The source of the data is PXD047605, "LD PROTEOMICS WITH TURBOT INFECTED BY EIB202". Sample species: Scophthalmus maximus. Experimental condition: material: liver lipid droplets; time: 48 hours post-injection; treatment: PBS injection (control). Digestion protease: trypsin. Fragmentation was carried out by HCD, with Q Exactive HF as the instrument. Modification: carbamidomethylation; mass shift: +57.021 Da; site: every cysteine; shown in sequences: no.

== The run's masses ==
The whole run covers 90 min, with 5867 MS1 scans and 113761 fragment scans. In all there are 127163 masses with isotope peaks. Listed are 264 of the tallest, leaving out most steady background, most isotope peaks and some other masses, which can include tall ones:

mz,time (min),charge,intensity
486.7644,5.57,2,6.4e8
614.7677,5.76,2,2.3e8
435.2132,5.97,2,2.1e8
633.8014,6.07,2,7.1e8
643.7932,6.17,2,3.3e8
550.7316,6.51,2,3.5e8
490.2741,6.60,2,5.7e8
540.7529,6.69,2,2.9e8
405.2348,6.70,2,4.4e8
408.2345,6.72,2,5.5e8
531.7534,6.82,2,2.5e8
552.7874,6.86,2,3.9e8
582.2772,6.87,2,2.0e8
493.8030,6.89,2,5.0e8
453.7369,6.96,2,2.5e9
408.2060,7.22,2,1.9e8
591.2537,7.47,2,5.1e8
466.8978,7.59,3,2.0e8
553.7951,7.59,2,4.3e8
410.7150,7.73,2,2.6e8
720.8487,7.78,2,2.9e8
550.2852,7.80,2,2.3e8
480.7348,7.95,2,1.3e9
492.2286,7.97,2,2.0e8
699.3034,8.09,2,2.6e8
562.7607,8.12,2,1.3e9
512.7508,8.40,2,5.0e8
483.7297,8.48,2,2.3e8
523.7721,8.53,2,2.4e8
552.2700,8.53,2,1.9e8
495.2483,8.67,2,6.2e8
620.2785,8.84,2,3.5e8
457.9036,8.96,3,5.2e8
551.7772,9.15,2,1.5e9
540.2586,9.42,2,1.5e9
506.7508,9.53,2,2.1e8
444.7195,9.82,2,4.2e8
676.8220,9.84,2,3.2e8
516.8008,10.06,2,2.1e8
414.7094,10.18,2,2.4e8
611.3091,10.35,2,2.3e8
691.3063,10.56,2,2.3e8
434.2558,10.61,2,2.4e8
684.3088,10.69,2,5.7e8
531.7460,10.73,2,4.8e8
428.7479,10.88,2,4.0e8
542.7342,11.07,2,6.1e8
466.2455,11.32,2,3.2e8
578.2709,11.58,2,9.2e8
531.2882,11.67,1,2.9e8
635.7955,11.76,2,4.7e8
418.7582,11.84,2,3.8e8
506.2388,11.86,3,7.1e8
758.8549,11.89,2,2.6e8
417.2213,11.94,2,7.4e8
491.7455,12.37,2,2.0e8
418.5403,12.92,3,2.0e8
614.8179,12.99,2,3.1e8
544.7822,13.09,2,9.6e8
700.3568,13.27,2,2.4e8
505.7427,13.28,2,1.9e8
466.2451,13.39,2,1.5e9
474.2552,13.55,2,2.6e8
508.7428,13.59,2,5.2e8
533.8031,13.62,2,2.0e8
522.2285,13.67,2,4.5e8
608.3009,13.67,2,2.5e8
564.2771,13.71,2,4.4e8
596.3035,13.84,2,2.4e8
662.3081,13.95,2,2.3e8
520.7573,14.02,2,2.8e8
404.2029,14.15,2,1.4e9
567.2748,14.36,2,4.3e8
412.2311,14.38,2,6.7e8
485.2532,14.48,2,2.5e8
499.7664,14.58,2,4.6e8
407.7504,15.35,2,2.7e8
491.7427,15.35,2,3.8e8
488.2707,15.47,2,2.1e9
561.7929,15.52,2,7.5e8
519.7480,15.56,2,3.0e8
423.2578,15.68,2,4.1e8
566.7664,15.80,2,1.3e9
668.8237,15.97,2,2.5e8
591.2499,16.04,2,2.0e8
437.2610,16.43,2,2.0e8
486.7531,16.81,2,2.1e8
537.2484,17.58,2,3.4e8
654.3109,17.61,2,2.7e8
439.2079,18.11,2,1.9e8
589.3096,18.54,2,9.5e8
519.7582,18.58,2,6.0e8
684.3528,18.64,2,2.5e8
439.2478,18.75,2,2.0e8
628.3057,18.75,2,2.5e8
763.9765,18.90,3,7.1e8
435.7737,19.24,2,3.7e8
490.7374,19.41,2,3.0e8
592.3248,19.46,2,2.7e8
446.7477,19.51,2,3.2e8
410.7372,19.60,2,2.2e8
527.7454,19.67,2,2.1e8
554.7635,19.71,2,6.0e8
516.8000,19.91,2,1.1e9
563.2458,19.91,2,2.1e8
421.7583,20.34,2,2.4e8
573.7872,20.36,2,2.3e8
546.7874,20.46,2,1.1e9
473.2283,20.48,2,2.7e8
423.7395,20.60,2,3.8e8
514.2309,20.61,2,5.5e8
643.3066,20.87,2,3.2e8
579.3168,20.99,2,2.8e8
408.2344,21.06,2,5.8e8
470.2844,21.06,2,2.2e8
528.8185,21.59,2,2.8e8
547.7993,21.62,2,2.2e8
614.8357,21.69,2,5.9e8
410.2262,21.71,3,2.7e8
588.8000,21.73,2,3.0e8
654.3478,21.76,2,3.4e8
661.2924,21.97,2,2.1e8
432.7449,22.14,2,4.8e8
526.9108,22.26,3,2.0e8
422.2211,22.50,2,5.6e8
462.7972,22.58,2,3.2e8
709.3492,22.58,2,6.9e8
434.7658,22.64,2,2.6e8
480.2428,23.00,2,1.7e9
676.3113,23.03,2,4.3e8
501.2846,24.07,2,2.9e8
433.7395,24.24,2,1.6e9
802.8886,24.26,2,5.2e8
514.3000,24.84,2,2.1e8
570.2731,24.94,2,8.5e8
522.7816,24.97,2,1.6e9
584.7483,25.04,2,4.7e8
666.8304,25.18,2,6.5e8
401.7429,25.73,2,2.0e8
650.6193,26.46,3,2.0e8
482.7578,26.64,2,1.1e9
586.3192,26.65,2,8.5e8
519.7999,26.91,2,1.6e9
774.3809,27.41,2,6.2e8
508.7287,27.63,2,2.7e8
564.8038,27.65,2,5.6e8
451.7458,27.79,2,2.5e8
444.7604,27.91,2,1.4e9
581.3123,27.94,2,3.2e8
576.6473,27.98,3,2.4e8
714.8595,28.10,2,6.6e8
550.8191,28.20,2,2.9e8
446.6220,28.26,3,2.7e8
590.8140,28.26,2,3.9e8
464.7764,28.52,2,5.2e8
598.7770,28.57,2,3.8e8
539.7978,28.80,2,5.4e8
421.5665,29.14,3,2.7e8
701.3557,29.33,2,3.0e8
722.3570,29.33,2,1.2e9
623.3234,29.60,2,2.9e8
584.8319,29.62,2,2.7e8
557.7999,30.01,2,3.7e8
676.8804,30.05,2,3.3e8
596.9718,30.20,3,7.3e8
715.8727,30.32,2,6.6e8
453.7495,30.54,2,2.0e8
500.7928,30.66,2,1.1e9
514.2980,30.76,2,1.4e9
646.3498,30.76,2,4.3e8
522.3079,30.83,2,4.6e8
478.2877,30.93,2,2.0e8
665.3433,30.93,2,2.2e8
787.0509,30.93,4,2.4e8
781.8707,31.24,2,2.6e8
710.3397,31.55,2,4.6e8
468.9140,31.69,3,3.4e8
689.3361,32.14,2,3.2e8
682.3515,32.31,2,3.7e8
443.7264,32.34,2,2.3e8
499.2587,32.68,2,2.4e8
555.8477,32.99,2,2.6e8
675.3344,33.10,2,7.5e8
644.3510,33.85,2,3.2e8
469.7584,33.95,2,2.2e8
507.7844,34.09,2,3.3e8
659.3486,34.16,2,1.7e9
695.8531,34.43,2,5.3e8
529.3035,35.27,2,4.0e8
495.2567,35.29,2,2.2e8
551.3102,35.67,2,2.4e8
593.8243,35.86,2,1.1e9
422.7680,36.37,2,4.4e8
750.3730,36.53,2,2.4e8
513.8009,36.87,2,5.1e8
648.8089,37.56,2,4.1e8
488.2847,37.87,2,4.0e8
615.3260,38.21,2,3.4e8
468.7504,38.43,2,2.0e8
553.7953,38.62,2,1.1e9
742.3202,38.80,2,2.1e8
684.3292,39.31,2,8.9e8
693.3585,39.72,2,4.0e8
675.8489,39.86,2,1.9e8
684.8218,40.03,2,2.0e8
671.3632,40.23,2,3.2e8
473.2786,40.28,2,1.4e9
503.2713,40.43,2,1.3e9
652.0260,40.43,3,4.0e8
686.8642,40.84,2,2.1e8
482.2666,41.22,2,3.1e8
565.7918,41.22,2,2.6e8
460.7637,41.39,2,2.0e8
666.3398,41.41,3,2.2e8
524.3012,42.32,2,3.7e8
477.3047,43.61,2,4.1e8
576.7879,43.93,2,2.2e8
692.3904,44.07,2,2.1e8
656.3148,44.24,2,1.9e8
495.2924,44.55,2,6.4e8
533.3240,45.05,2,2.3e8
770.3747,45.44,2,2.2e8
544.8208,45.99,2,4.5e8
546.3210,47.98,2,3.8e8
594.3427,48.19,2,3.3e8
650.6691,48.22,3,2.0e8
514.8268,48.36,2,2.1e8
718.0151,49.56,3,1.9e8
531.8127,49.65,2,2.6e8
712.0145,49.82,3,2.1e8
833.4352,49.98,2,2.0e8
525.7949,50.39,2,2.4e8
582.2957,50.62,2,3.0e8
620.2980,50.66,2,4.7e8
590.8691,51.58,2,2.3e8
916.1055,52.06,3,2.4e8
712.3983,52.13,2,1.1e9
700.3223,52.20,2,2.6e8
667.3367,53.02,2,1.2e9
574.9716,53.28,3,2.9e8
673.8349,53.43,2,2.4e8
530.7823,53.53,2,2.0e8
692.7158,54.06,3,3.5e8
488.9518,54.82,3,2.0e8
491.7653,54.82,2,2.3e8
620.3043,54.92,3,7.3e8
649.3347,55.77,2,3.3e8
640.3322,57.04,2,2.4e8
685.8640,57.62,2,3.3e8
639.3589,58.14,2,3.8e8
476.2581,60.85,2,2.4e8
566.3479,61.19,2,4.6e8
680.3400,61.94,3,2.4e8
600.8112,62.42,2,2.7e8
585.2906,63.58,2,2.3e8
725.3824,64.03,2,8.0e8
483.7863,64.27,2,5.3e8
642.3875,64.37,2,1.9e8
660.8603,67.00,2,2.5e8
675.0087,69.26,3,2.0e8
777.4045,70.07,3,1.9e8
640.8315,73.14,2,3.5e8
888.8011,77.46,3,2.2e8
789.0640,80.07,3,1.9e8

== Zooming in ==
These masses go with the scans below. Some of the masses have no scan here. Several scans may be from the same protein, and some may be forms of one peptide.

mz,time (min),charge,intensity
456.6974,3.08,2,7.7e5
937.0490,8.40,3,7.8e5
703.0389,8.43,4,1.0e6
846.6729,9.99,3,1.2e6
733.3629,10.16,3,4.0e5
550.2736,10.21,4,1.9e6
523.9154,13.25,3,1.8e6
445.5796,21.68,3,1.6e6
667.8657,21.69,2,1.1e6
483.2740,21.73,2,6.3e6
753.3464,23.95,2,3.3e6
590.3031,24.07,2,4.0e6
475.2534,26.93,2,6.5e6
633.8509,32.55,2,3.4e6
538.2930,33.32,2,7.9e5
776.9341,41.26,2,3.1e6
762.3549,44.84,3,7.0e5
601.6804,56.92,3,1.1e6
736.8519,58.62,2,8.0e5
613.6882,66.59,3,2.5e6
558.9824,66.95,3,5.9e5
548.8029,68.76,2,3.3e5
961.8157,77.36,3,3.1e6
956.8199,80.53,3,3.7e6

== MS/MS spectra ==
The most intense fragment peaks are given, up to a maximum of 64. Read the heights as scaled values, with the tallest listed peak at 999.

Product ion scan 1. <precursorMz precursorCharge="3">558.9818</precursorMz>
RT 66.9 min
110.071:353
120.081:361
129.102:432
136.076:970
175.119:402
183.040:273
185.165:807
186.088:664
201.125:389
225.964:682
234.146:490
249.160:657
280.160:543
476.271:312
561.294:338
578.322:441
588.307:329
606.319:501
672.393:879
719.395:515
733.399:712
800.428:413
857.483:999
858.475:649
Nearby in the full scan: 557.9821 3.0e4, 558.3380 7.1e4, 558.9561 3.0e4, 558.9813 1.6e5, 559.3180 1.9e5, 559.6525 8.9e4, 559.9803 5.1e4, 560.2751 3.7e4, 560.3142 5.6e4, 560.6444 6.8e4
Sequence: LYESLLVGQLPDISK (0.90)
Source protein: Glycogen [starch] synthase (F2P81_014857, A0A6A4SH76)
Peak assignments: 129.102 -> y1-H2O, 136.076 -> imm Y, 186.088 -> int GQ, 201.125 -> int SL, 234.146 -> y2, 249.160 -> a2, 280.160 -> y5^2, 578.322 -> a5, 588.307 -> b5-H2O, 606.319 -> b5, 672.393 -> y6, 719.395 -> b6, 857.483 -> y8

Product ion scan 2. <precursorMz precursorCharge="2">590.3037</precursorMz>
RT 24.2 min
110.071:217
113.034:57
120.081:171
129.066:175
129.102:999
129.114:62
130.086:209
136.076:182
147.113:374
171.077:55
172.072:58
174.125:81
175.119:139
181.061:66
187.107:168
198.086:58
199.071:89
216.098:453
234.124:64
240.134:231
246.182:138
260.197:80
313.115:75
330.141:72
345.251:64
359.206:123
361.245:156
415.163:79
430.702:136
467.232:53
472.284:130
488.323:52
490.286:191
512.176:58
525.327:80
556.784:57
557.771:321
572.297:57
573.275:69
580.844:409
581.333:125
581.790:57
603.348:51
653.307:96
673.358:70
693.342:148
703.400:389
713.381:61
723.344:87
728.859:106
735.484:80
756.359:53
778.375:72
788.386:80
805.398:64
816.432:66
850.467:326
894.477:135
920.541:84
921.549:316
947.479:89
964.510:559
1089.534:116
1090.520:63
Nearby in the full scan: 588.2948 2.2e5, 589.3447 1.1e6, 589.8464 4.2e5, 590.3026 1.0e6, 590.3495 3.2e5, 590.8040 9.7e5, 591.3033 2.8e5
Sequence: TNNFNVETLK (0.99)
Source protein: Glycogen [starch] synthase (F2P81_014857, A0A6A4SH76)
Peak assignments: 120.081 -> imm F, 129.102 -> y1-H2O, 130.086 -> y1-NH3, 147.113 -> y1, 198.086 -> b2-H2O, 199.071 -> b2-NH3, 216.098 -> b2, 260.197 -> y2, 313.115 -> b3-NH3, 330.141 -> b3, 361.245 -> y3, 490.286 -> y4, 581.790 -> prec-NH3^2, 703.400 -> y6, 850.467 -> y7, 947.479 -> y8-NH3, 964.510 -> y8

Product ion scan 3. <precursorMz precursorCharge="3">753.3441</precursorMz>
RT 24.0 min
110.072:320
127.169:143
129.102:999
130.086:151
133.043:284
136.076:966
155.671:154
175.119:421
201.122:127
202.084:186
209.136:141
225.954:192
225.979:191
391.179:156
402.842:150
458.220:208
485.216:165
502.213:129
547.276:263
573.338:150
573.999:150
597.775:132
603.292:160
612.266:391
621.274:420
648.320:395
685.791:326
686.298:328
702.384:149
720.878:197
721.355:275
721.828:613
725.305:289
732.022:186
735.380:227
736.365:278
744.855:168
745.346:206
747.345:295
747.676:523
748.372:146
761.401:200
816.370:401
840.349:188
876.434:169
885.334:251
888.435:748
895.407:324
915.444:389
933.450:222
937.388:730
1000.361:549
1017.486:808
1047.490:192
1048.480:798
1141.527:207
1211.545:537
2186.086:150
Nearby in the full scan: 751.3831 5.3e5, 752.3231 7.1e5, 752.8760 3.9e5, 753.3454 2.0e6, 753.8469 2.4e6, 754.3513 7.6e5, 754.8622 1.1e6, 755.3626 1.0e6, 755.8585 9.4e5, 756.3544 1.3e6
Sequence: (-17.03)-QREDDEEDKLEGEEGEVIR (0.85)
Source protein: Putative periodic tryptophan protein 2-like (SMAX5B_006955, A0A2U9AWA3)
Peak assignments: 175.119 -> y1, 502.213 -> int EEDK, 573.338 -> y5, 612.266 -> b10-H2O^2, 621.274 -> b10^2, 685.791 -> b11^2, 686.298 -> b11^2 13C, 702.384 -> y6, 747.345 -> prec-H2O^3, 747.676 -> prec-NH3^3, 885.334 -> b7, 888.435 -> y8, 1000.361 -> b8, 1017.486 -> y9

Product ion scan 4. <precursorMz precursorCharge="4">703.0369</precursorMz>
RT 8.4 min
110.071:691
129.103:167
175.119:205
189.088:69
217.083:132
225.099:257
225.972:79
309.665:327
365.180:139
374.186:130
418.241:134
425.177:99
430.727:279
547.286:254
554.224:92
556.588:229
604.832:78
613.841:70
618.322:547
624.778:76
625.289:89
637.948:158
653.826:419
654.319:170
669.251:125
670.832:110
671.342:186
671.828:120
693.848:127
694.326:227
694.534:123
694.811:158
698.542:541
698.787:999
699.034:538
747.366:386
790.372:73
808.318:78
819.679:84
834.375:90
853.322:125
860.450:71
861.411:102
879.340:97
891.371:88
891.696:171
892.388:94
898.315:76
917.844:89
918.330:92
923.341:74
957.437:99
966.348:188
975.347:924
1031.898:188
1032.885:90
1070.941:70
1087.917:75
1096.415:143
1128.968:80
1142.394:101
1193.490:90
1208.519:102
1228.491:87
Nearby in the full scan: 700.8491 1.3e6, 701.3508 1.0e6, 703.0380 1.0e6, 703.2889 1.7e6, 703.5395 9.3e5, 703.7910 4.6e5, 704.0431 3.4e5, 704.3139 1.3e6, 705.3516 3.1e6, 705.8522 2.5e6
Sequence: HSEAEDNDEDERYDEDLEAEKDR (0.99)
Source protein: Glycogen [starch] synthase (F2P81_014857, A0A6A4SH76)
Peak assignments: 110.071 -> imm H, 175.119 -> y1, 189.088 -> int SE-CO, 217.083 -> int SE, 225.099 -> b2, 309.665 -> y5^2, 365.180 -> y6-H2O^2, 374.186 -> y6^2, 418.241 -> y3, 425.177 -> b4, 430.727 -> y7^2, 547.286 -> y4, 554.224 -> b5, 556.588 -> y13^3, 618.322 -> y5, 637.948 -> y15^3, 669.251 -> b6, 698.542 -> prec-H2O^4, 698.787 -> prec-NH3^4, 699.034 -> prec-NH3^4 13C, 747.366 -> y6, 834.375 -> y13^2, 853.322 -> b14^2, 860.450 -> y7, 891.371 -> y22^3, 898.315 -> b8, 917.844 -> b15^2, 966.348 -> b16-H2O^2, 975.347 -> b16^2, 1031.898 -> b17^2, 1070.941 -> y17^2, 1087.917 -> b18-NH3^2, 1096.415 -> b18^2, 1142.394 -> b10, 1228.491 -> y20^2

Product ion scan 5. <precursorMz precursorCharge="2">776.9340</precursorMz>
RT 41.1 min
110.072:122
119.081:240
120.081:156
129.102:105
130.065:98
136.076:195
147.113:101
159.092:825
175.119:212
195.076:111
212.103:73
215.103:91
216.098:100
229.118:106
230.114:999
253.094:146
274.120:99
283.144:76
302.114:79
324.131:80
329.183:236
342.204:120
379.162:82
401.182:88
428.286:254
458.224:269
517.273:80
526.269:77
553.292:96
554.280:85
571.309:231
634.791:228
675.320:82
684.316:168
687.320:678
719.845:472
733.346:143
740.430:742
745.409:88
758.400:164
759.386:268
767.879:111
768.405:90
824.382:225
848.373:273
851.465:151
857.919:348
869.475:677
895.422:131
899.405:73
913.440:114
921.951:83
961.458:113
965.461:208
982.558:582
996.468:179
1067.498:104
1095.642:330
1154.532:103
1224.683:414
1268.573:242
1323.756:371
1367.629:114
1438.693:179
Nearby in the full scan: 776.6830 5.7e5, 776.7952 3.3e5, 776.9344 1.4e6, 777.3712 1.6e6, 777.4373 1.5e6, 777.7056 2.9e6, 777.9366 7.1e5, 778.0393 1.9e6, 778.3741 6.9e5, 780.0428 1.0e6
Sequence: TQVELIEPTNPALK (0.99)
Source protein: Glycogen [starch] synthase (F2P81_014857, A0A6A4SH76)
Peak assignments: 129.102 -> y1-H2O, 147.113 -> y1, 212.103 -> b2-H2O, 216.098 -> int TN, 229.118 -> int VE, 230.114 -> b2, 329.183 -> b3, 342.204 -> int VEL, 428.286 -> y4, 458.224 -> b4, 554.280 -> b5-NH3, 571.309 -> b5, 740.430 -> y7, 851.465 -> y8-H2O, 869.475 -> y8, 982.558 -> y9, 1095.642 -> y10, 1224.683 -> y11, 1323.756 -> y12
Apparently also in the isolation window: VDWSQYIAVNSATAHPHYDR/3 at m/z 777.37, with 175.119 -> y1, 215.103 -> b2, 401.182 -> b3, 687.320 -> y5, 824.382 -> y6, 895.422 -> y7, 996.468 -> y8, 1067.498 -> y9, 1154.532 -> y10, 1268.573 -> y11

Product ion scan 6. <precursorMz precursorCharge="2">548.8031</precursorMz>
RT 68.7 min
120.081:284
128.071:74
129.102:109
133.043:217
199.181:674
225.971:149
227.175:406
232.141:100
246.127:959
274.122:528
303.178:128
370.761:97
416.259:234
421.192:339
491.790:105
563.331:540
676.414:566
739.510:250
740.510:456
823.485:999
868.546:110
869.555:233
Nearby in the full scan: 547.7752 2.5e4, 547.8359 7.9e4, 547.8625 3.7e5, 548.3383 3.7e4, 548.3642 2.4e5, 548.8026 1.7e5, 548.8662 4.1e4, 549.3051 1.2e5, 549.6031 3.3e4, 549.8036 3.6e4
Sequence: CLFLFIAGR (0.99)
Source protein: Glycogen [starch] synthase (F2P81_014857, A0A6A4SH76)
Peak assignments: 120.081 -> imm F, 133.043 -> a1, 232.141 -> y2, 246.127 -> a2, 274.122 -> b2, 303.178 -> y3, 416.259 -> y4, 421.192 -> b3, 563.331 -> y5, 676.414 -> y6, 823.485 -> y7

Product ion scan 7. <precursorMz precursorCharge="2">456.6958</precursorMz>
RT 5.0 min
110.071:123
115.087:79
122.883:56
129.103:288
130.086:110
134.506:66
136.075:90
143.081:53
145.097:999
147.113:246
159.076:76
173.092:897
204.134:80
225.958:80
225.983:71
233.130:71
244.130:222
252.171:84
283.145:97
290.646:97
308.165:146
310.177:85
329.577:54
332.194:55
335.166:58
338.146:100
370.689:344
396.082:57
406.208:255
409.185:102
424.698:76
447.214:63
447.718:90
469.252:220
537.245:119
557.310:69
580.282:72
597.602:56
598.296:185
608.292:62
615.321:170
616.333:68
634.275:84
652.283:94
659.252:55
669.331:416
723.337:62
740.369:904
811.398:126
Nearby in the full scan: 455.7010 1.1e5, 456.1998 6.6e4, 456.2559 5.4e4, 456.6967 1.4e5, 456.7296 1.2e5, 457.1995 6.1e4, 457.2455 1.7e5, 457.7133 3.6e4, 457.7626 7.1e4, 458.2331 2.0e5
Sequence: no reliable match

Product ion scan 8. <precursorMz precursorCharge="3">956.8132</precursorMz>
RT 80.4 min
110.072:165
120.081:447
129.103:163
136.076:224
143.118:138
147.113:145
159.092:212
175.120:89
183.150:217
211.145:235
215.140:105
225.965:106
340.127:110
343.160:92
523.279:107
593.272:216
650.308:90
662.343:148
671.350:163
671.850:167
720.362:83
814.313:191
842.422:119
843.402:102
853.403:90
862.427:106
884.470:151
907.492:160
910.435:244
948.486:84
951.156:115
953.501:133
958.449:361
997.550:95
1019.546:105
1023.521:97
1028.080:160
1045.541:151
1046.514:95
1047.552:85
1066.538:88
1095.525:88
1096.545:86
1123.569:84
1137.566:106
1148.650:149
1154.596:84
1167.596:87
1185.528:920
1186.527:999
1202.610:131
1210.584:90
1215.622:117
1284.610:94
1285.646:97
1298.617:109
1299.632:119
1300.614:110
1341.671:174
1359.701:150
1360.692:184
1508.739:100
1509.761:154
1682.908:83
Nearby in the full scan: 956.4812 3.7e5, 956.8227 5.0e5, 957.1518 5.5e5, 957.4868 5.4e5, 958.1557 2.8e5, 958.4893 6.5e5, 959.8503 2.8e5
Sequence: IIFHPEFLSSTSPLLPMDYEEFVR with an M+1 precursor (0.90)
Source protein: Glycogen [starch] synthase (F2P81_014857, A0A6A4SH76)
Peak assignments: 110.072 -> imm H, 120.081 -> imm F, 136.076 -> imm Y, 175.120 -> y1, 593.272 -> y9^2, 671.350 -> b12-H2O^2, 671.850 -> b12-H2O^2 13C, 884.470 -> b7, 997.550 -> b8, 1185.528 -> y9, 1186.527 -> y9 13C, 1298.617 -> y10, 1341.671 -> b12-H2O, 1359.701 -> b12, 1508.739 -> y12, 1682.908 -> b15

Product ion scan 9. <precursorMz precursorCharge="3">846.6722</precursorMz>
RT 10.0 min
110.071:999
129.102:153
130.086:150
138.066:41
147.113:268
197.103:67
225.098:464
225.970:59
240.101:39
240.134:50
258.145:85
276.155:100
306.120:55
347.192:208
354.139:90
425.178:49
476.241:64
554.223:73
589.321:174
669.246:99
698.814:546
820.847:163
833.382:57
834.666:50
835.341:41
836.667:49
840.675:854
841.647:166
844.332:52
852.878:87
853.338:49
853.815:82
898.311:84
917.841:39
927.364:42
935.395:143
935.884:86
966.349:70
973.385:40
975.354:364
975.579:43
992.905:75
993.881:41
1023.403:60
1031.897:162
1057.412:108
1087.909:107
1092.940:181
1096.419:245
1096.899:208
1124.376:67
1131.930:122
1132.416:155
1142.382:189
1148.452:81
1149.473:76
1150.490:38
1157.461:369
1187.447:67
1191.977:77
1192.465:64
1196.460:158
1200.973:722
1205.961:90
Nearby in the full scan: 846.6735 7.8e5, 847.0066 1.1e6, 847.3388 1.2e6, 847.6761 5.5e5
Compared with scan 4, the neutral mass is about 271.12 Da lighter. Recurring here: that scan's b5, b6, b8, b10, b15^2, b16^2, b17^2 and b18^2. Moved by the same mass: scan 4's y3 to 147.113 (y1 here), y4 to 276.155 (y2 here), y5 to 347.192 (y3 here), y6 to 476.241 (y4 here), y7 to 589.321 (y5 here).
Sequence: HSEAEDNDEDERYDEDLEAEK (0.99)
Source protein: Glycogen [starch] synthase (F2P81_014857, A0A6A4SH76)
Peak assignments: 110.071 -> imm H, 129.102 -> y1-H2O, 130.086 -> y1-NH3, 147.113 -> y1, 197.103 -> a2, 225.098 -> b2, 258.145 -> y2-H2O, 276.155 -> y2, 347.192 -> y3, 354.139 -> b3, 425.178 -> b4, 476.241 -> y4, 554.223 -> b5, 589.321 -> y5, 669.246 -> b6, 698.814 -> y11^2, 820.847 -> y13^2, 833.382 -> y7, 840.675 -> prec-H2O^3, 898.311 -> b8, 917.841 -> b15^2, 935.395 -> y15^2, 966.349 -> b16-H2O^2, 975.354 -> b16^2, 992.905 -> y16^2, 1031.897 -> b17^2, 1057.412 -> y17^2, 1087.909 -> b18-NH3^2, 1092.940 -> y18^2, 1096.419 -> b18^2, 1124.376 -> b10-H2O, 1131.930 -> b19^2, 1142.382 -> b10, 1148.452 -> y19-H2O^2, 1157.461 -> y19^2, 1187.447 -> b20-H2O^2, 1191.977 -> y20-H2O^2, 1192.465 -> y20-NH3^2, 1196.460 -> b20^2, 1200.973 -> y20^2

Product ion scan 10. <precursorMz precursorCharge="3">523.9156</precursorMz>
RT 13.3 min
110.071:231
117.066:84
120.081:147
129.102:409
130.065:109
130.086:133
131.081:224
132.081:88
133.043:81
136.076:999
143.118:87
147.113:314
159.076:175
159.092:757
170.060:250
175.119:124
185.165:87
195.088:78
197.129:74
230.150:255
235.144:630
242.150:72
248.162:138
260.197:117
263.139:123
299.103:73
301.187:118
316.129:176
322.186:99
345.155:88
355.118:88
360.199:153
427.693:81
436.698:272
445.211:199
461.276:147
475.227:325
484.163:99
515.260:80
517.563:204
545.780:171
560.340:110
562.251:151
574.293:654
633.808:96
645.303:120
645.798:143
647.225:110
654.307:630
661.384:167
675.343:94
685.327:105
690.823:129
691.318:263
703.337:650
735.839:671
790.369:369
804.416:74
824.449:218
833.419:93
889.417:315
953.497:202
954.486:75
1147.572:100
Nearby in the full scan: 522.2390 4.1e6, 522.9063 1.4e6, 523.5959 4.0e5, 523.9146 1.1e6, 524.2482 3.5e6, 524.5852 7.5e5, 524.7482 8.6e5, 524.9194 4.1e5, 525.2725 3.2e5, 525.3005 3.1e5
Sequence: VYCGHEYTVSNLK (0.99)
Source protein: Hydroxyacylglutathione hydrolase, mitochondrial (A0A8D3BJB6)
Peak assignments: 110.071 -> imm H, 129.102 -> y1-H2O, 130.086 -> y1-NH3, 133.043 -> imm C(cam), 136.076 -> imm Y, 147.113 -> y1, 195.088 -> int GH, 235.144 -> a2, 260.197 -> y2, 263.139 -> b2, 355.118 -> int CGH, 461.276 -> y4, 484.163 -> int CGHE, 545.780 -> y9^2, 560.340 -> y5, 574.293 -> y10^2, 645.303 -> y11-H2O^2, 645.798 -> y11-NH3^2, 654.307 -> y11^2, 661.384 -> y6, 735.839 -> y12^2, 824.449 -> y7, 953.497 -> y8, 1147.572 -> y10
Apparently also in the isolation window: SAWEVDQGR/2 at m/z 524.25, with 159.076 -> b2, 175.119 -> y1, 345.155 -> b3, 360.199 -> y3, 475.227 -> y4, 703.337 -> y6, 889.417 -> y7

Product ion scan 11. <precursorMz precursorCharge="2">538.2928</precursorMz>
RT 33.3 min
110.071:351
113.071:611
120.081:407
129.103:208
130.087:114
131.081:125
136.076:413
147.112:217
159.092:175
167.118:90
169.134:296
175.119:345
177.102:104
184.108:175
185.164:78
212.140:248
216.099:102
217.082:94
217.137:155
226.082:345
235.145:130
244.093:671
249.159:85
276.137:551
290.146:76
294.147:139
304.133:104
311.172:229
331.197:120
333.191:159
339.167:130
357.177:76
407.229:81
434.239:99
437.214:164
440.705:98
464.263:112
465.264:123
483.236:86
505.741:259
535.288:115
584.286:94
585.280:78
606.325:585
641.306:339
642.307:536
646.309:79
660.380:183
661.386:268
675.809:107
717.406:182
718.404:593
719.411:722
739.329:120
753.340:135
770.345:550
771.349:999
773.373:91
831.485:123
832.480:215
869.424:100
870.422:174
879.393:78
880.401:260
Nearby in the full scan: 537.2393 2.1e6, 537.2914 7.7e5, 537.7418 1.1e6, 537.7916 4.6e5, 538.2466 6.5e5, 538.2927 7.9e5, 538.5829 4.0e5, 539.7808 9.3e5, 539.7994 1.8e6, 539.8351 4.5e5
Sequence: ENIIATTWK (0.99)
Source protein: Transmembrane protein 87B (F2P81_020090, A0A6A4S4B3)
Peak assignments: 129.103 -> y1-H2O, 130.087 -> y1-NH3, 147.112 -> y1, 159.092 -> imm W, 216.099 -> a2, 226.082 -> b2-H2O, 244.093 -> b2, 333.191 -> y2, 339.167 -> b3-H2O, 357.177 -> b3, 434.239 -> y3, 465.264 -> y8-NH3^2, 535.288 -> y4, 606.325 -> y5, 719.411 -> y6

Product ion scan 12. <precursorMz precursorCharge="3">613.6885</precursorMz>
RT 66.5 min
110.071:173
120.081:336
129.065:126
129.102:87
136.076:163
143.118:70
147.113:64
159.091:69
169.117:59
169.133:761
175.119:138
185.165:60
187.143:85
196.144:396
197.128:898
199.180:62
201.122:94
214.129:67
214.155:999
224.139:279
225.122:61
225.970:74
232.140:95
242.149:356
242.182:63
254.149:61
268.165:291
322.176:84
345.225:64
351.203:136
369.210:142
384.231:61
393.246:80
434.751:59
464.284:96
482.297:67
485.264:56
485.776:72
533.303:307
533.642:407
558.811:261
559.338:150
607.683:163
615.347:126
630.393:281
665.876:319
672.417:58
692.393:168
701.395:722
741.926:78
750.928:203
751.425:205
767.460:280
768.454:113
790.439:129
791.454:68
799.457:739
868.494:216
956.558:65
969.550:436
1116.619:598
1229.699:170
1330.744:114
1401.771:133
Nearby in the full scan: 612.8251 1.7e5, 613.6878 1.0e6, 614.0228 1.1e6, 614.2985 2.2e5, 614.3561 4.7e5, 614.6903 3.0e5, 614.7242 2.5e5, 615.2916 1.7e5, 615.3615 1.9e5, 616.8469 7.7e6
Sequence: QLPVATIFTTHATLLGR (0.99)
Source protein: Glycogen [starch] synthase (F2P81_014857, A0A6A4SH76)
Peak assignments: 110.071 -> imm H, 120.081 -> imm F, 169.133 -> int PV-CO, 175.119 -> y1, 197.128 -> int PV, 214.129 -> y2-H2O, 214.155 -> a2, 224.139 -> b2-H2O, 225.122 -> b2-NH3, 232.140 -> y2, 242.149 -> b2, 268.165 -> int PVA, 322.176 -> b3-NH3, 345.225 -> y3, 369.210 -> int PVAT, 384.231 -> y7^2, 434.751 -> y8^2, 482.297 -> int PVATI, 533.303 -> y15^3, 533.642 -> y15^3 13C, 558.811 -> y10^2, 607.683 -> prec-H2O^3, 615.347 -> y11^2, 630.393 -> y6, 665.876 -> y12^2, 692.393 -> y13-H2O^2, 701.395 -> y13^2, 741.926 -> y14-H2O^2, 750.928 -> y14^2, 751.425 -> y14^2 13C, 799.457 -> y15^2, 868.494 -> y8, 969.550 -> y9, 1116.619 -> y10, 1229.699 -> y11, 1330.744 -> y12, 1401.771 -> y13

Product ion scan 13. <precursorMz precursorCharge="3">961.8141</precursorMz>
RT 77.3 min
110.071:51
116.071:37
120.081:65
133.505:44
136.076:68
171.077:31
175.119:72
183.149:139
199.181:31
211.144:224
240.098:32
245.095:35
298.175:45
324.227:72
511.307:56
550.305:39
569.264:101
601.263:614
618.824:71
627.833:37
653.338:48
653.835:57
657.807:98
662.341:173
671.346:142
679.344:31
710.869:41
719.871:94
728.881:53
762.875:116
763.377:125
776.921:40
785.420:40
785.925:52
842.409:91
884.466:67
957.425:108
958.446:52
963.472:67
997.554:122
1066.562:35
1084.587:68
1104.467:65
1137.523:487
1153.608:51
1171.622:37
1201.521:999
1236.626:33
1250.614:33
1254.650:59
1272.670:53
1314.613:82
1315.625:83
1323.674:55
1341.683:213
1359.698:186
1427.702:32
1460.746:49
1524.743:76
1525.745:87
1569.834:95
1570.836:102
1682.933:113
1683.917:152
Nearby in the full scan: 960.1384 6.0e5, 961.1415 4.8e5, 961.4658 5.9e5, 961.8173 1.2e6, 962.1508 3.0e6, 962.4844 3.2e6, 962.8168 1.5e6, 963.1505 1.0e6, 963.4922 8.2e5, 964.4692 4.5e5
Sequence: IIFHPEFLSSTSPLLPM(+15.99)DYEEFVR (0.99)
Source protein: Glycogen [starch] synthase (F2P81_014857, A0A6A4SH76)
Peak assignments: 110.071 -> imm H, 120.081 -> imm F, 136.076 -> imm Y, 175.119 -> y1, 183.149 -> int PL-CO, 199.181 -> a2, 211.144 -> int PL, 245.095 -> int PM(+15.99), 298.175 -> int SPL, 324.227 -> int PLL, 511.307 -> b4, 550.305 -> y4, 569.264 -> y9-CH4SO^2, 601.263 -> y9^2, 627.833 -> b11-H2O^2, 657.807 -> y10^2, 671.346 -> b12-H2O^2, 679.344 -> y5, 719.871 -> b13-H2O^2, 728.881 -> b13^2, 762.875 -> y12^2, 763.377 -> y12^2 13C, 785.420 -> b14^2, 785.925 -> b14^2 13C, 842.409 -> y6, 884.466 -> b7, 957.425 -> y7, 997.554 -> b8, 1066.562 -> b9-H2O, 1084.587 -> b9, 1104.467 -> y8, 1137.523 -> y9-CH4SO, 1153.608 -> b10-H2O, 1171.622 -> b10, 1201.521 -> y9, 1250.614 -> y10-CH4SO, 1254.650 -> b11-H2O, 1272.670 -> b11, 1314.613 -> y10, 1315.625 -> y10 13C, 1341.683 -> b12-H2O, 1359.698 -> b12, 1427.702 -> y11, 1460.746 -> y12-CH4SO, 1524.743 -> y12, 1525.745 -> y12 13C, 1569.834 -> b14, 1570.836 -> b14 13C, 1682.933 -> b15

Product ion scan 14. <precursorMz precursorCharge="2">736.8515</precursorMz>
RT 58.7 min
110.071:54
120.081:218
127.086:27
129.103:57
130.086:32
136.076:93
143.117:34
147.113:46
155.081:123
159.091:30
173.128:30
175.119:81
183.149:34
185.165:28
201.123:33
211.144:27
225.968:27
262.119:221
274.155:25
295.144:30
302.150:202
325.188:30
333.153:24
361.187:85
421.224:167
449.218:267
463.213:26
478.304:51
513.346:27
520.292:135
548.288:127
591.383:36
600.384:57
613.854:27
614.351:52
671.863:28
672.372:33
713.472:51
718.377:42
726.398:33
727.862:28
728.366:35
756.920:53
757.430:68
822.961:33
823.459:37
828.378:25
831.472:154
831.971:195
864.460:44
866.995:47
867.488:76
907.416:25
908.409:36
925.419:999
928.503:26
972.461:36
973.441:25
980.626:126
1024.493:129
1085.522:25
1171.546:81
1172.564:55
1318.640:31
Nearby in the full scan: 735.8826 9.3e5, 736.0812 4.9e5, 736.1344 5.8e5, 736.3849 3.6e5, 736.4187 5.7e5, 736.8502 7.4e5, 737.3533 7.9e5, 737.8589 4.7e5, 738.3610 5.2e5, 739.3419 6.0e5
Sequence: PGFFVPTFTCSGR (0.99)
Source protein: Secreted phosphoprotein 24 (spp2, A0A2U9AVR8)
Peak assignments: 120.081 -> imm F, 127.086 -> a2, 155.081 -> b2, 175.119 -> y1, 274.155 -> a3, 295.144 -> int FF, 302.150 -> b3, 421.224 -> a4, 449.218 -> b4, 463.213 -> y8^2, 520.292 -> a5, 548.288 -> b5, 907.416 -> y8-H2O, 925.419 -> y8, 1024.493 -> y9, 1171.546 -> y10

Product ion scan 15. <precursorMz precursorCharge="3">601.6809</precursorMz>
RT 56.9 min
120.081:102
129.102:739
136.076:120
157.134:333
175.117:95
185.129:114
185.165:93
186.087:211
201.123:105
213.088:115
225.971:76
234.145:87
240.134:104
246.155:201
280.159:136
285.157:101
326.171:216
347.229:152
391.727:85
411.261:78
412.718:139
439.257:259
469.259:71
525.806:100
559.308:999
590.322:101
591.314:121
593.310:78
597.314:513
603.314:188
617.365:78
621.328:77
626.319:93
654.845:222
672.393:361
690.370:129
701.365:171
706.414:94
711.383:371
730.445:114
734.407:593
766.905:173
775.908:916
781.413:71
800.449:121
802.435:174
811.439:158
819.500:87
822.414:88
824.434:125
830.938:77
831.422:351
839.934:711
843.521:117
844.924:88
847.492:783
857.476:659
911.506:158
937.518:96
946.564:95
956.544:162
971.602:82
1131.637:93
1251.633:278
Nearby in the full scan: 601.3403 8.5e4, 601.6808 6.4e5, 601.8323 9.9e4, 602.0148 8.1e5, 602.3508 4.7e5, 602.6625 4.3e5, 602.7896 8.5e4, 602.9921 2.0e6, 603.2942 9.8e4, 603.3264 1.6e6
Compared with scan 1, this peptide measures about 128.10 Da heavier. Recurring here: that scan's y2, y5^2, y6 and y8. Shifted by that mass: that scan's b5 to 734.407 (b6 here), b6 to 847.492 (b7 here).
Sequence: KLYESLLVGQLPDISK (0.99)
Source protein: Glycogen [starch] synthase (F2P81_014857, A0A6A4SH76)
Peak assignments: 129.102 -> y1-H2O, 136.076 -> imm Y, 234.145 -> y2, 280.159 -> y5^2, 285.157 -> int VGQ, 326.171 -> int LPD, 347.229 -> y3, 391.727 -> y7-H2O^2, 439.257 -> int LPDI, 559.308 -> y5, 603.314 -> b5-H2O, 621.328 -> b5, 672.393 -> y6, 706.414 -> a6, 734.407 -> b6, 800.449 -> y7, 819.500 -> a7, 847.492 -> b7, 857.476 -> y8, 946.564 -> b8, 956.544 -> y9, 1131.637 -> b10

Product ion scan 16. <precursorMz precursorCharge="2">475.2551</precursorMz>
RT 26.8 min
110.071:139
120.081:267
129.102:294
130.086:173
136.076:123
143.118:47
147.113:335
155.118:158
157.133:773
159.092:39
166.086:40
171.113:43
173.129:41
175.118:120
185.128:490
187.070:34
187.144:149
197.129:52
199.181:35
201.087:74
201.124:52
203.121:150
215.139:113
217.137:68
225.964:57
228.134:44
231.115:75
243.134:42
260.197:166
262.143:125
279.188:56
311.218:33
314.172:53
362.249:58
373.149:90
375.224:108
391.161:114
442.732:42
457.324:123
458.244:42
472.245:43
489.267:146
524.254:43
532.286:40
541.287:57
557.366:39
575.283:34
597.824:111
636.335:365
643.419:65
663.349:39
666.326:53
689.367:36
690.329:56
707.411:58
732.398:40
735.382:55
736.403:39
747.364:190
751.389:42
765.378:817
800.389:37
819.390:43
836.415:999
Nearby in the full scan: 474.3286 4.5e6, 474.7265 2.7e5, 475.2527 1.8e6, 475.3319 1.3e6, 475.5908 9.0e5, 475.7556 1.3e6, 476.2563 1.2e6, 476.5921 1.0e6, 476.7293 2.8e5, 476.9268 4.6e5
Sequence: LAEFNLDK (0.99)
Source protein: Glycogen [starch] synthase (F2P81_014857, A0A6A4SH76)
Peak assignments: 120.081 -> imm F, 129.102 -> y1-H2O, 130.086 -> y1-NH3, 147.113 -> y1, 157.133 -> a2, 185.128 -> b2, 201.087 -> int AE, 228.134 -> int NL, 262.143 -> y2, 314.172 -> b3, 373.149 -> int EFN-H2O, 375.224 -> y3, 391.161 -> int EFN, 472.245 -> y4-NH3, 489.267 -> y4, 575.283 -> b5, 636.335 -> y5, 747.364 -> y6-H2O, 765.378 -> y6, 819.390 -> y7-NH3, 836.415 -> y7

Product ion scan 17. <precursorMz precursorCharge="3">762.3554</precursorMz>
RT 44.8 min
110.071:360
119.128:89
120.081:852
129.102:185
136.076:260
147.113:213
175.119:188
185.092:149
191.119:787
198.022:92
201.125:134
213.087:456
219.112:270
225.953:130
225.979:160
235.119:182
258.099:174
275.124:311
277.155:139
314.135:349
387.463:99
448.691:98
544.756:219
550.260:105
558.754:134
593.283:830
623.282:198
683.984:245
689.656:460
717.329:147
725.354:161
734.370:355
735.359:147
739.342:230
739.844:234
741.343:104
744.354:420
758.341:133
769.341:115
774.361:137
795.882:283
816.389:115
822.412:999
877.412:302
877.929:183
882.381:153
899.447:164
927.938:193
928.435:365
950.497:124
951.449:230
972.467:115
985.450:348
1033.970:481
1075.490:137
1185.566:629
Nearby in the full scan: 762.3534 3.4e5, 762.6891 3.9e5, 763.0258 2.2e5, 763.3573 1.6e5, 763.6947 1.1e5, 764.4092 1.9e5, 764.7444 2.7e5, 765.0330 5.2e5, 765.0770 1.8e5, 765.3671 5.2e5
Sequence: AFPDTYLYEPHEPTSASGFR (0.99)
Source protein: Glycogen [starch] synthase (F2P81_014857, A0A6A4SH76)
Peak assignments: 110.071 -> imm H, 120.081 -> imm F, 136.076 -> imm Y, 175.119 -> y1, 185.092 -> int PD-CO, 191.119 -> a2, 213.087 -> int PD, 219.112 -> b2, 235.119 -> int PH, 277.155 -> int YL, 314.135 -> int PDT, 544.756 -> y10^2, 593.283 -> y11^2, 689.656 -> y18^3, 725.354 -> y7, 739.342 -> y13^2, 739.844 -> y13^2 13C, 795.882 -> y14^2, 822.412 -> y8, 877.412 -> y15^2, 927.938 -> y16^2, 928.435 -> y16^2 13C, 951.449 -> y9, 985.450 -> y17^2, 1033.970 -> y18^2, 1185.566 -> y11

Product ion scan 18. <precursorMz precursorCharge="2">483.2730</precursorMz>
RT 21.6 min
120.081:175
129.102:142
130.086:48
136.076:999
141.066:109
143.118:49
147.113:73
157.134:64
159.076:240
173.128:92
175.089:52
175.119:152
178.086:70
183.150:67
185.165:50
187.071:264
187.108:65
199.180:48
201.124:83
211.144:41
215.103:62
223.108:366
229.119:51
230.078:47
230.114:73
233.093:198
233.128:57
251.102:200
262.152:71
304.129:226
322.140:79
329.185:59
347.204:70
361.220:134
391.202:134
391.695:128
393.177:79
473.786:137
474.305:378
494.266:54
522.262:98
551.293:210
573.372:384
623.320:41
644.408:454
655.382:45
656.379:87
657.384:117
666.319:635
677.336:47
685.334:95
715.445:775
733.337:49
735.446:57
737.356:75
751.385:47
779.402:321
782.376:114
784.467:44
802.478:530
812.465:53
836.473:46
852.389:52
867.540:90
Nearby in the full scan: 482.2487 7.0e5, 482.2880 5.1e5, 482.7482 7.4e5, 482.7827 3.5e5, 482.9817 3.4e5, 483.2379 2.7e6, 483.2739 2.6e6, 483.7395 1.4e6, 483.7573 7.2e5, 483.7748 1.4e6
Sequence: YSAAVLVSR (0.99)
Source protein: Lactamase, beta (LACTB, A0A8D3B1U2)
Peak assignments: 136.076 -> imm Y, 141.066 -> int SA-H2O, 159.076 -> int SA, 175.119 -> y1, 187.108 -> int VS, 223.108 -> a2, 230.114 -> int SAA, 233.093 -> b2-H2O, 251.102 -> b2, 262.152 -> y2, 304.129 -> b3-H2O, 322.140 -> b3, 361.220 -> y3, 393.177 -> b4, 474.305 -> y4, 573.372 -> y5, 644.408 -> y6, 715.445 -> y7, 784.467 -> y8-H2O, 802.478 -> y8

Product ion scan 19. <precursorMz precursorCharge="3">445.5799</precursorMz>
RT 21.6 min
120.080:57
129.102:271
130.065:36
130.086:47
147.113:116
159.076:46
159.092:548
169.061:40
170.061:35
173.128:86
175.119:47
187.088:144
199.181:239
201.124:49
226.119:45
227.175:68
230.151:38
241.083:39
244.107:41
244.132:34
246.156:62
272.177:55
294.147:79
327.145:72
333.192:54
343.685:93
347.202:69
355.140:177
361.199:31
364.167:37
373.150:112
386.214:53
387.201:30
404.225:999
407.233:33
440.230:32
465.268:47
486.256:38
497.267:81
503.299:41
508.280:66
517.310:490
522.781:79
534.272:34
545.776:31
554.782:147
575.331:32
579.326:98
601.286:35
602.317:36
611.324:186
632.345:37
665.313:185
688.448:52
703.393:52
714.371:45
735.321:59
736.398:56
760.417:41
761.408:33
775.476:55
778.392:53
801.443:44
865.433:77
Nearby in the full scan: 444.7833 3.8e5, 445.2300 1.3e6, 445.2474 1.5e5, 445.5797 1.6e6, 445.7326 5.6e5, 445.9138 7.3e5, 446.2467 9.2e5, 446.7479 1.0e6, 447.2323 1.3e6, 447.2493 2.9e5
Sequence: ILDKEDLTIM(+15.99)K (0.99)
Source protein: Glycogen [starch] synthase (F2P81_014857, A0A6A4SH76)
Peak assignments: 129.102 -> y1-H2O, 130.086 -> y1-NH3, 147.113 -> y1, 199.181 -> a2, 227.175 -> b2, 230.151 -> y2-CH4SO, 294.147 -> y2, 407.233 -> y3, 465.268 -> y8-CH4SO^2, 486.256 -> int LDKE, 497.267 -> y8^2, 508.280 -> y4, 522.781 -> y9-CH4SO^2, 545.776 -> y9-H2O^2, 554.782 -> y9^2, 579.326 -> y10-CH4SO^2, 602.317 -> y10-H2O^2, 611.324 -> y10^2, 714.371 -> b6, 736.398 -> y6, 865.433 -> y7
Apparently also in the isolation window: ILMAVCGK/2 at m/z 446.24, with 364.167 -> y3, 534.272 -> y5, 665.313 -> y6, 778.392 -> y7

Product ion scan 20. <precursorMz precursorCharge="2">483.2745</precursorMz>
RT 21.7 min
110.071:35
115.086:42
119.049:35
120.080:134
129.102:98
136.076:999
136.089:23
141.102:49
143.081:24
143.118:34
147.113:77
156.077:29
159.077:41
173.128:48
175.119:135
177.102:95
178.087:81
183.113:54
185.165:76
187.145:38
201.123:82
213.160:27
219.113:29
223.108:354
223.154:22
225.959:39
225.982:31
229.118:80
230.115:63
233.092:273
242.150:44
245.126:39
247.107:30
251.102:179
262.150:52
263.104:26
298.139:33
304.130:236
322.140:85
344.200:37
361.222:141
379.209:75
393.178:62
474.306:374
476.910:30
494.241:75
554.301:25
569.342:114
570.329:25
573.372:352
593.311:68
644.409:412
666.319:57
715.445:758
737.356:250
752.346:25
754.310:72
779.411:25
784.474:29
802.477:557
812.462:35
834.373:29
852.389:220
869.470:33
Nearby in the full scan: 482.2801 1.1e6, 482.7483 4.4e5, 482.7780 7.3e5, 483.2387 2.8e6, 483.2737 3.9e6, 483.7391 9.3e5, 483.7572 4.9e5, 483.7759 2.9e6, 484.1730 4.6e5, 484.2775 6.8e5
The same precursor as scan 18 and at about the same time. The peaks in common include scan 18's y1, y2, y3, y4, y5, y6, y7 and y8.
Sequence: YSAAVLVSR (0.99)
Source protein: Lactamase, beta (LACTB, A0A8D3B1U2)
Peak assignments: 115.086 -> int AA-CO, 136.076 -> imm Y, 143.081 -> int AA, 159.077 -> int SA, 175.119 -> y1, 185.165 -> int VL-CO, 213.160 -> int VL, 223.108 -> a2, 230.115 -> int SAA, 233.092 -> b2-H2O, 242.150 -> int AAV, 245.126 -> y2-NH3, 251.102 -> b2, 262.150 -> y2, 304.130 -> b3-H2O, 322.140 -> b3, 361.222 -> y3, 393.178 -> b4, 474.306 -> y4, 573.372 -> y5, 644.409 -> y6, 715.445 -> y7, 784.474 -> y8-H2O, 802.477 -> y8

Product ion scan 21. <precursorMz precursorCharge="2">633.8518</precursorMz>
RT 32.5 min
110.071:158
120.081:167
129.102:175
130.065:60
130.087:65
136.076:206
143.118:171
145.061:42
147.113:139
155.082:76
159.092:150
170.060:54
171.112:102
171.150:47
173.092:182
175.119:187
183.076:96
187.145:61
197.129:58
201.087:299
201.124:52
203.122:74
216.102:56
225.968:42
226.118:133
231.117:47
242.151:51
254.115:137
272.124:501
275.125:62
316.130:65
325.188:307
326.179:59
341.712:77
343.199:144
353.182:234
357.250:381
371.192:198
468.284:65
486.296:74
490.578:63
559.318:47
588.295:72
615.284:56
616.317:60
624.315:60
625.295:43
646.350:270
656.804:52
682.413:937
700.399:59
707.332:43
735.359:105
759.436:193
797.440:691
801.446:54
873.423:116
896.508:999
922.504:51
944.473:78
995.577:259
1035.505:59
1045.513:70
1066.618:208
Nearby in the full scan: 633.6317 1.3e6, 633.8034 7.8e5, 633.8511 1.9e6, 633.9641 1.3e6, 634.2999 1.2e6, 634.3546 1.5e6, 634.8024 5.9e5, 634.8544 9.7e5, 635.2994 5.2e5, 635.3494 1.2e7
Sequence: EAAVVDPVEPIK (0.99)
Source protein: Hydroxyacylglutathione hydrolase, mitochondrial (A0A8D3BJB6)
Peak assignments: 129.102 -> y1-H2O, 130.087 -> y1-NH3, 143.118 -> int AV-CO, 147.113 -> y1, 171.112 -> int AV, 173.092 -> a2, 183.076 -> b2-H2O, 197.129 -> int PV, 201.087 -> b2, 242.151 -> int AAV, 254.115 -> b3-H2O, 272.124 -> b3, 341.712 -> y6^2, 343.199 -> a4, 353.182 -> b4-H2O, 357.250 -> y3, 371.192 -> b4, 468.284 -> y4-H2O, 486.296 -> y4, 682.413 -> y6, 797.440 -> y7, 896.508 -> y8, 995.577 -> y9, 1066.618 -> y10

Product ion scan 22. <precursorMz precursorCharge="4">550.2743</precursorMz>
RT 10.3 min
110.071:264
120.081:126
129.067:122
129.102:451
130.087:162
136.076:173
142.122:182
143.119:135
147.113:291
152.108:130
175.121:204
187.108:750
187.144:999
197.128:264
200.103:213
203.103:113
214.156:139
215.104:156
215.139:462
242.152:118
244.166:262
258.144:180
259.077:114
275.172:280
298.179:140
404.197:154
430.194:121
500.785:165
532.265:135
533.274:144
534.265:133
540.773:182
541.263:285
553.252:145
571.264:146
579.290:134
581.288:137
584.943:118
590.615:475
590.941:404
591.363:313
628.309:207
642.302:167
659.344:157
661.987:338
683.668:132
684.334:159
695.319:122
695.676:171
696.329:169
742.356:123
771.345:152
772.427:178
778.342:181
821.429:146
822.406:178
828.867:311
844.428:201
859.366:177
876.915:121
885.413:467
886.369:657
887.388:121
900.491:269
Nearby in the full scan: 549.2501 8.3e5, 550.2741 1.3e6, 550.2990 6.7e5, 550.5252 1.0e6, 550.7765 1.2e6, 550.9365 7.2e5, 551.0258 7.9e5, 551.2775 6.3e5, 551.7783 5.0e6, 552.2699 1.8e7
Sequence: LTTILTTHHHWDHASGNEK (0.90)
Source protein: Hydroxyacylglutathione hydrolase, mitochondrial (A0A8D3BJB6)
Peak assignments: 110.071 -> imm H, 129.102 -> y1-H2O, 130.087 -> y1-NH3, 147.113 -> y1, 187.144 -> a2, 197.128 -> b2-H2O, 215.104 -> y4-H2O^2, 215.139 -> b2, 258.144 -> y2-H2O, 298.179 -> b3-H2O, 430.194 -> y4-NH3, 500.785 -> b9-H2O^2, 590.615 -> y15^3, 628.309 -> y16^3, 661.987 -> y17^3, 695.676 -> y18^3, 742.356 -> y7, 778.342 -> y13^2, 828.867 -> y14^2, 885.413 -> y15^2

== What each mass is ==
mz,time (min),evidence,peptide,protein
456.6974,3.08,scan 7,not assigned,-
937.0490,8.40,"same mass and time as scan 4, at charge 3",HSEAEDNDEDERYDEDLEAEKDR,Glycogen [starch] synthase (A0A6A4SH76)
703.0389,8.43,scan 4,HSEAEDNDEDERYDEDLEAEKDR,Glycogen [starch] synthase (A0A6A4SH76)
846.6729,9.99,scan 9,HSEAEDNDEDERYDEDLEAEK,Glycogen [starch] synthase (A0A6A4SH76)
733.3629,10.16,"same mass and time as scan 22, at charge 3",LTTILTTHHHWDHASGNEK,"Hydroxyacylglutathione hydrolase, mitochondrial (A0A8D3BJB6)"
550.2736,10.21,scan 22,LTTILTTHHHWDHASGNEK,"Hydroxyacylglutathione hydrolase, mitochondrial (A0A8D3BJB6)"
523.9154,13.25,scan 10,VYCGHEYTVSNLK,"Hydroxyacylglutathione hydrolase, mitochondrial (A0A8D3BJB6)"
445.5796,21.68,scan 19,ILDKEDLTIM(+15.99)K,Glycogen [starch] synthase (A0A6A4SH76)
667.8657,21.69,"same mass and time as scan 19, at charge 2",ILDKEDLTIM(+15.99)K,Glycogen [starch] synthase (A0A6A4SH76)
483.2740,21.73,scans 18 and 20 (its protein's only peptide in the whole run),YSAAVLVSR,LACTB (rests on one peptide)
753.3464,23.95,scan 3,(-17.03)-QREDDEEDKLEGEEGEVIR,Putative periodic tryptophan protein 2-like (A0A2U9AWA3)
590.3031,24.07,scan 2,TNNFNVETLK,Glycogen [starch] synthase (A0A6A4SH76)
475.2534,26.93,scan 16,LAEFNLDK,Glycogen [starch] synthase (A0A6A4SH76)
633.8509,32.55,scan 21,EAAVVDPVEPIK,"Hydroxyacylglutathione hydrolase, mitochondrial (A0A8D3BJB6)"
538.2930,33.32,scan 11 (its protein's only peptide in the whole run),ENIIATTWK,Transmembrane protein 87B (A0A6A4S4B3) (rests on one peptide)
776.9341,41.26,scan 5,TQVELIEPTNPALK,Glycogen [starch] synthase (A0A6A4SH76)
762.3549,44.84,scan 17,AFPDTYLYEPHEPTSASGFR,Glycogen [starch] synthase (A0A6A4SH76)
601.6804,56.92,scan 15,KLYESLLVGQLPDISK,Glycogen [starch] synthase (A0A6A4SH76)
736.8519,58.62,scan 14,PGFFVPTFTCSGR,spp2
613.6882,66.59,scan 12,QLPVATIFTTHATLLGR,Glycogen [starch] synthase (A0A6A4SH76)
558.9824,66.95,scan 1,LYESLLVGQLPDISK,Glycogen [starch] synthase (A0A6A4SH76)
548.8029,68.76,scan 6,CLFLFIAGR,Glycogen [starch] synthase (A0A6A4SH76)
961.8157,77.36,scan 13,IIFHPEFLSSTSPLLPM(+15.99)DYEEFVR,Glycogen [starch] synthase (A0A6A4SH76)
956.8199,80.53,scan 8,IIFHPEFLSSTSPLLPMDYEEFVR with an M+1 precursor,Glycogen [starch] synthase (A0A6A4SH76)

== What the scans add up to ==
- Scans 1, 2, 4, 5, 6, 8, 9, 12, 13, 15, 16, 17 and 19: 12 peptides of Glycogen [starch] synthase (F2P81_014857, A0A6A4SH76). These scans cover residues 42-55, 162-178, 191-198, 290-298, 339-348, 370-396, 442-465, 583-602 and 623-645 of its 673 residues.
- Scans 10, 21 and 22: 3 peptides of Hydroxyacylglutathione hydrolase, mitochondrial (A0A8D3BJB6). These scans cover residues 197-208, 220-238 and 342-354 of its 433 residues.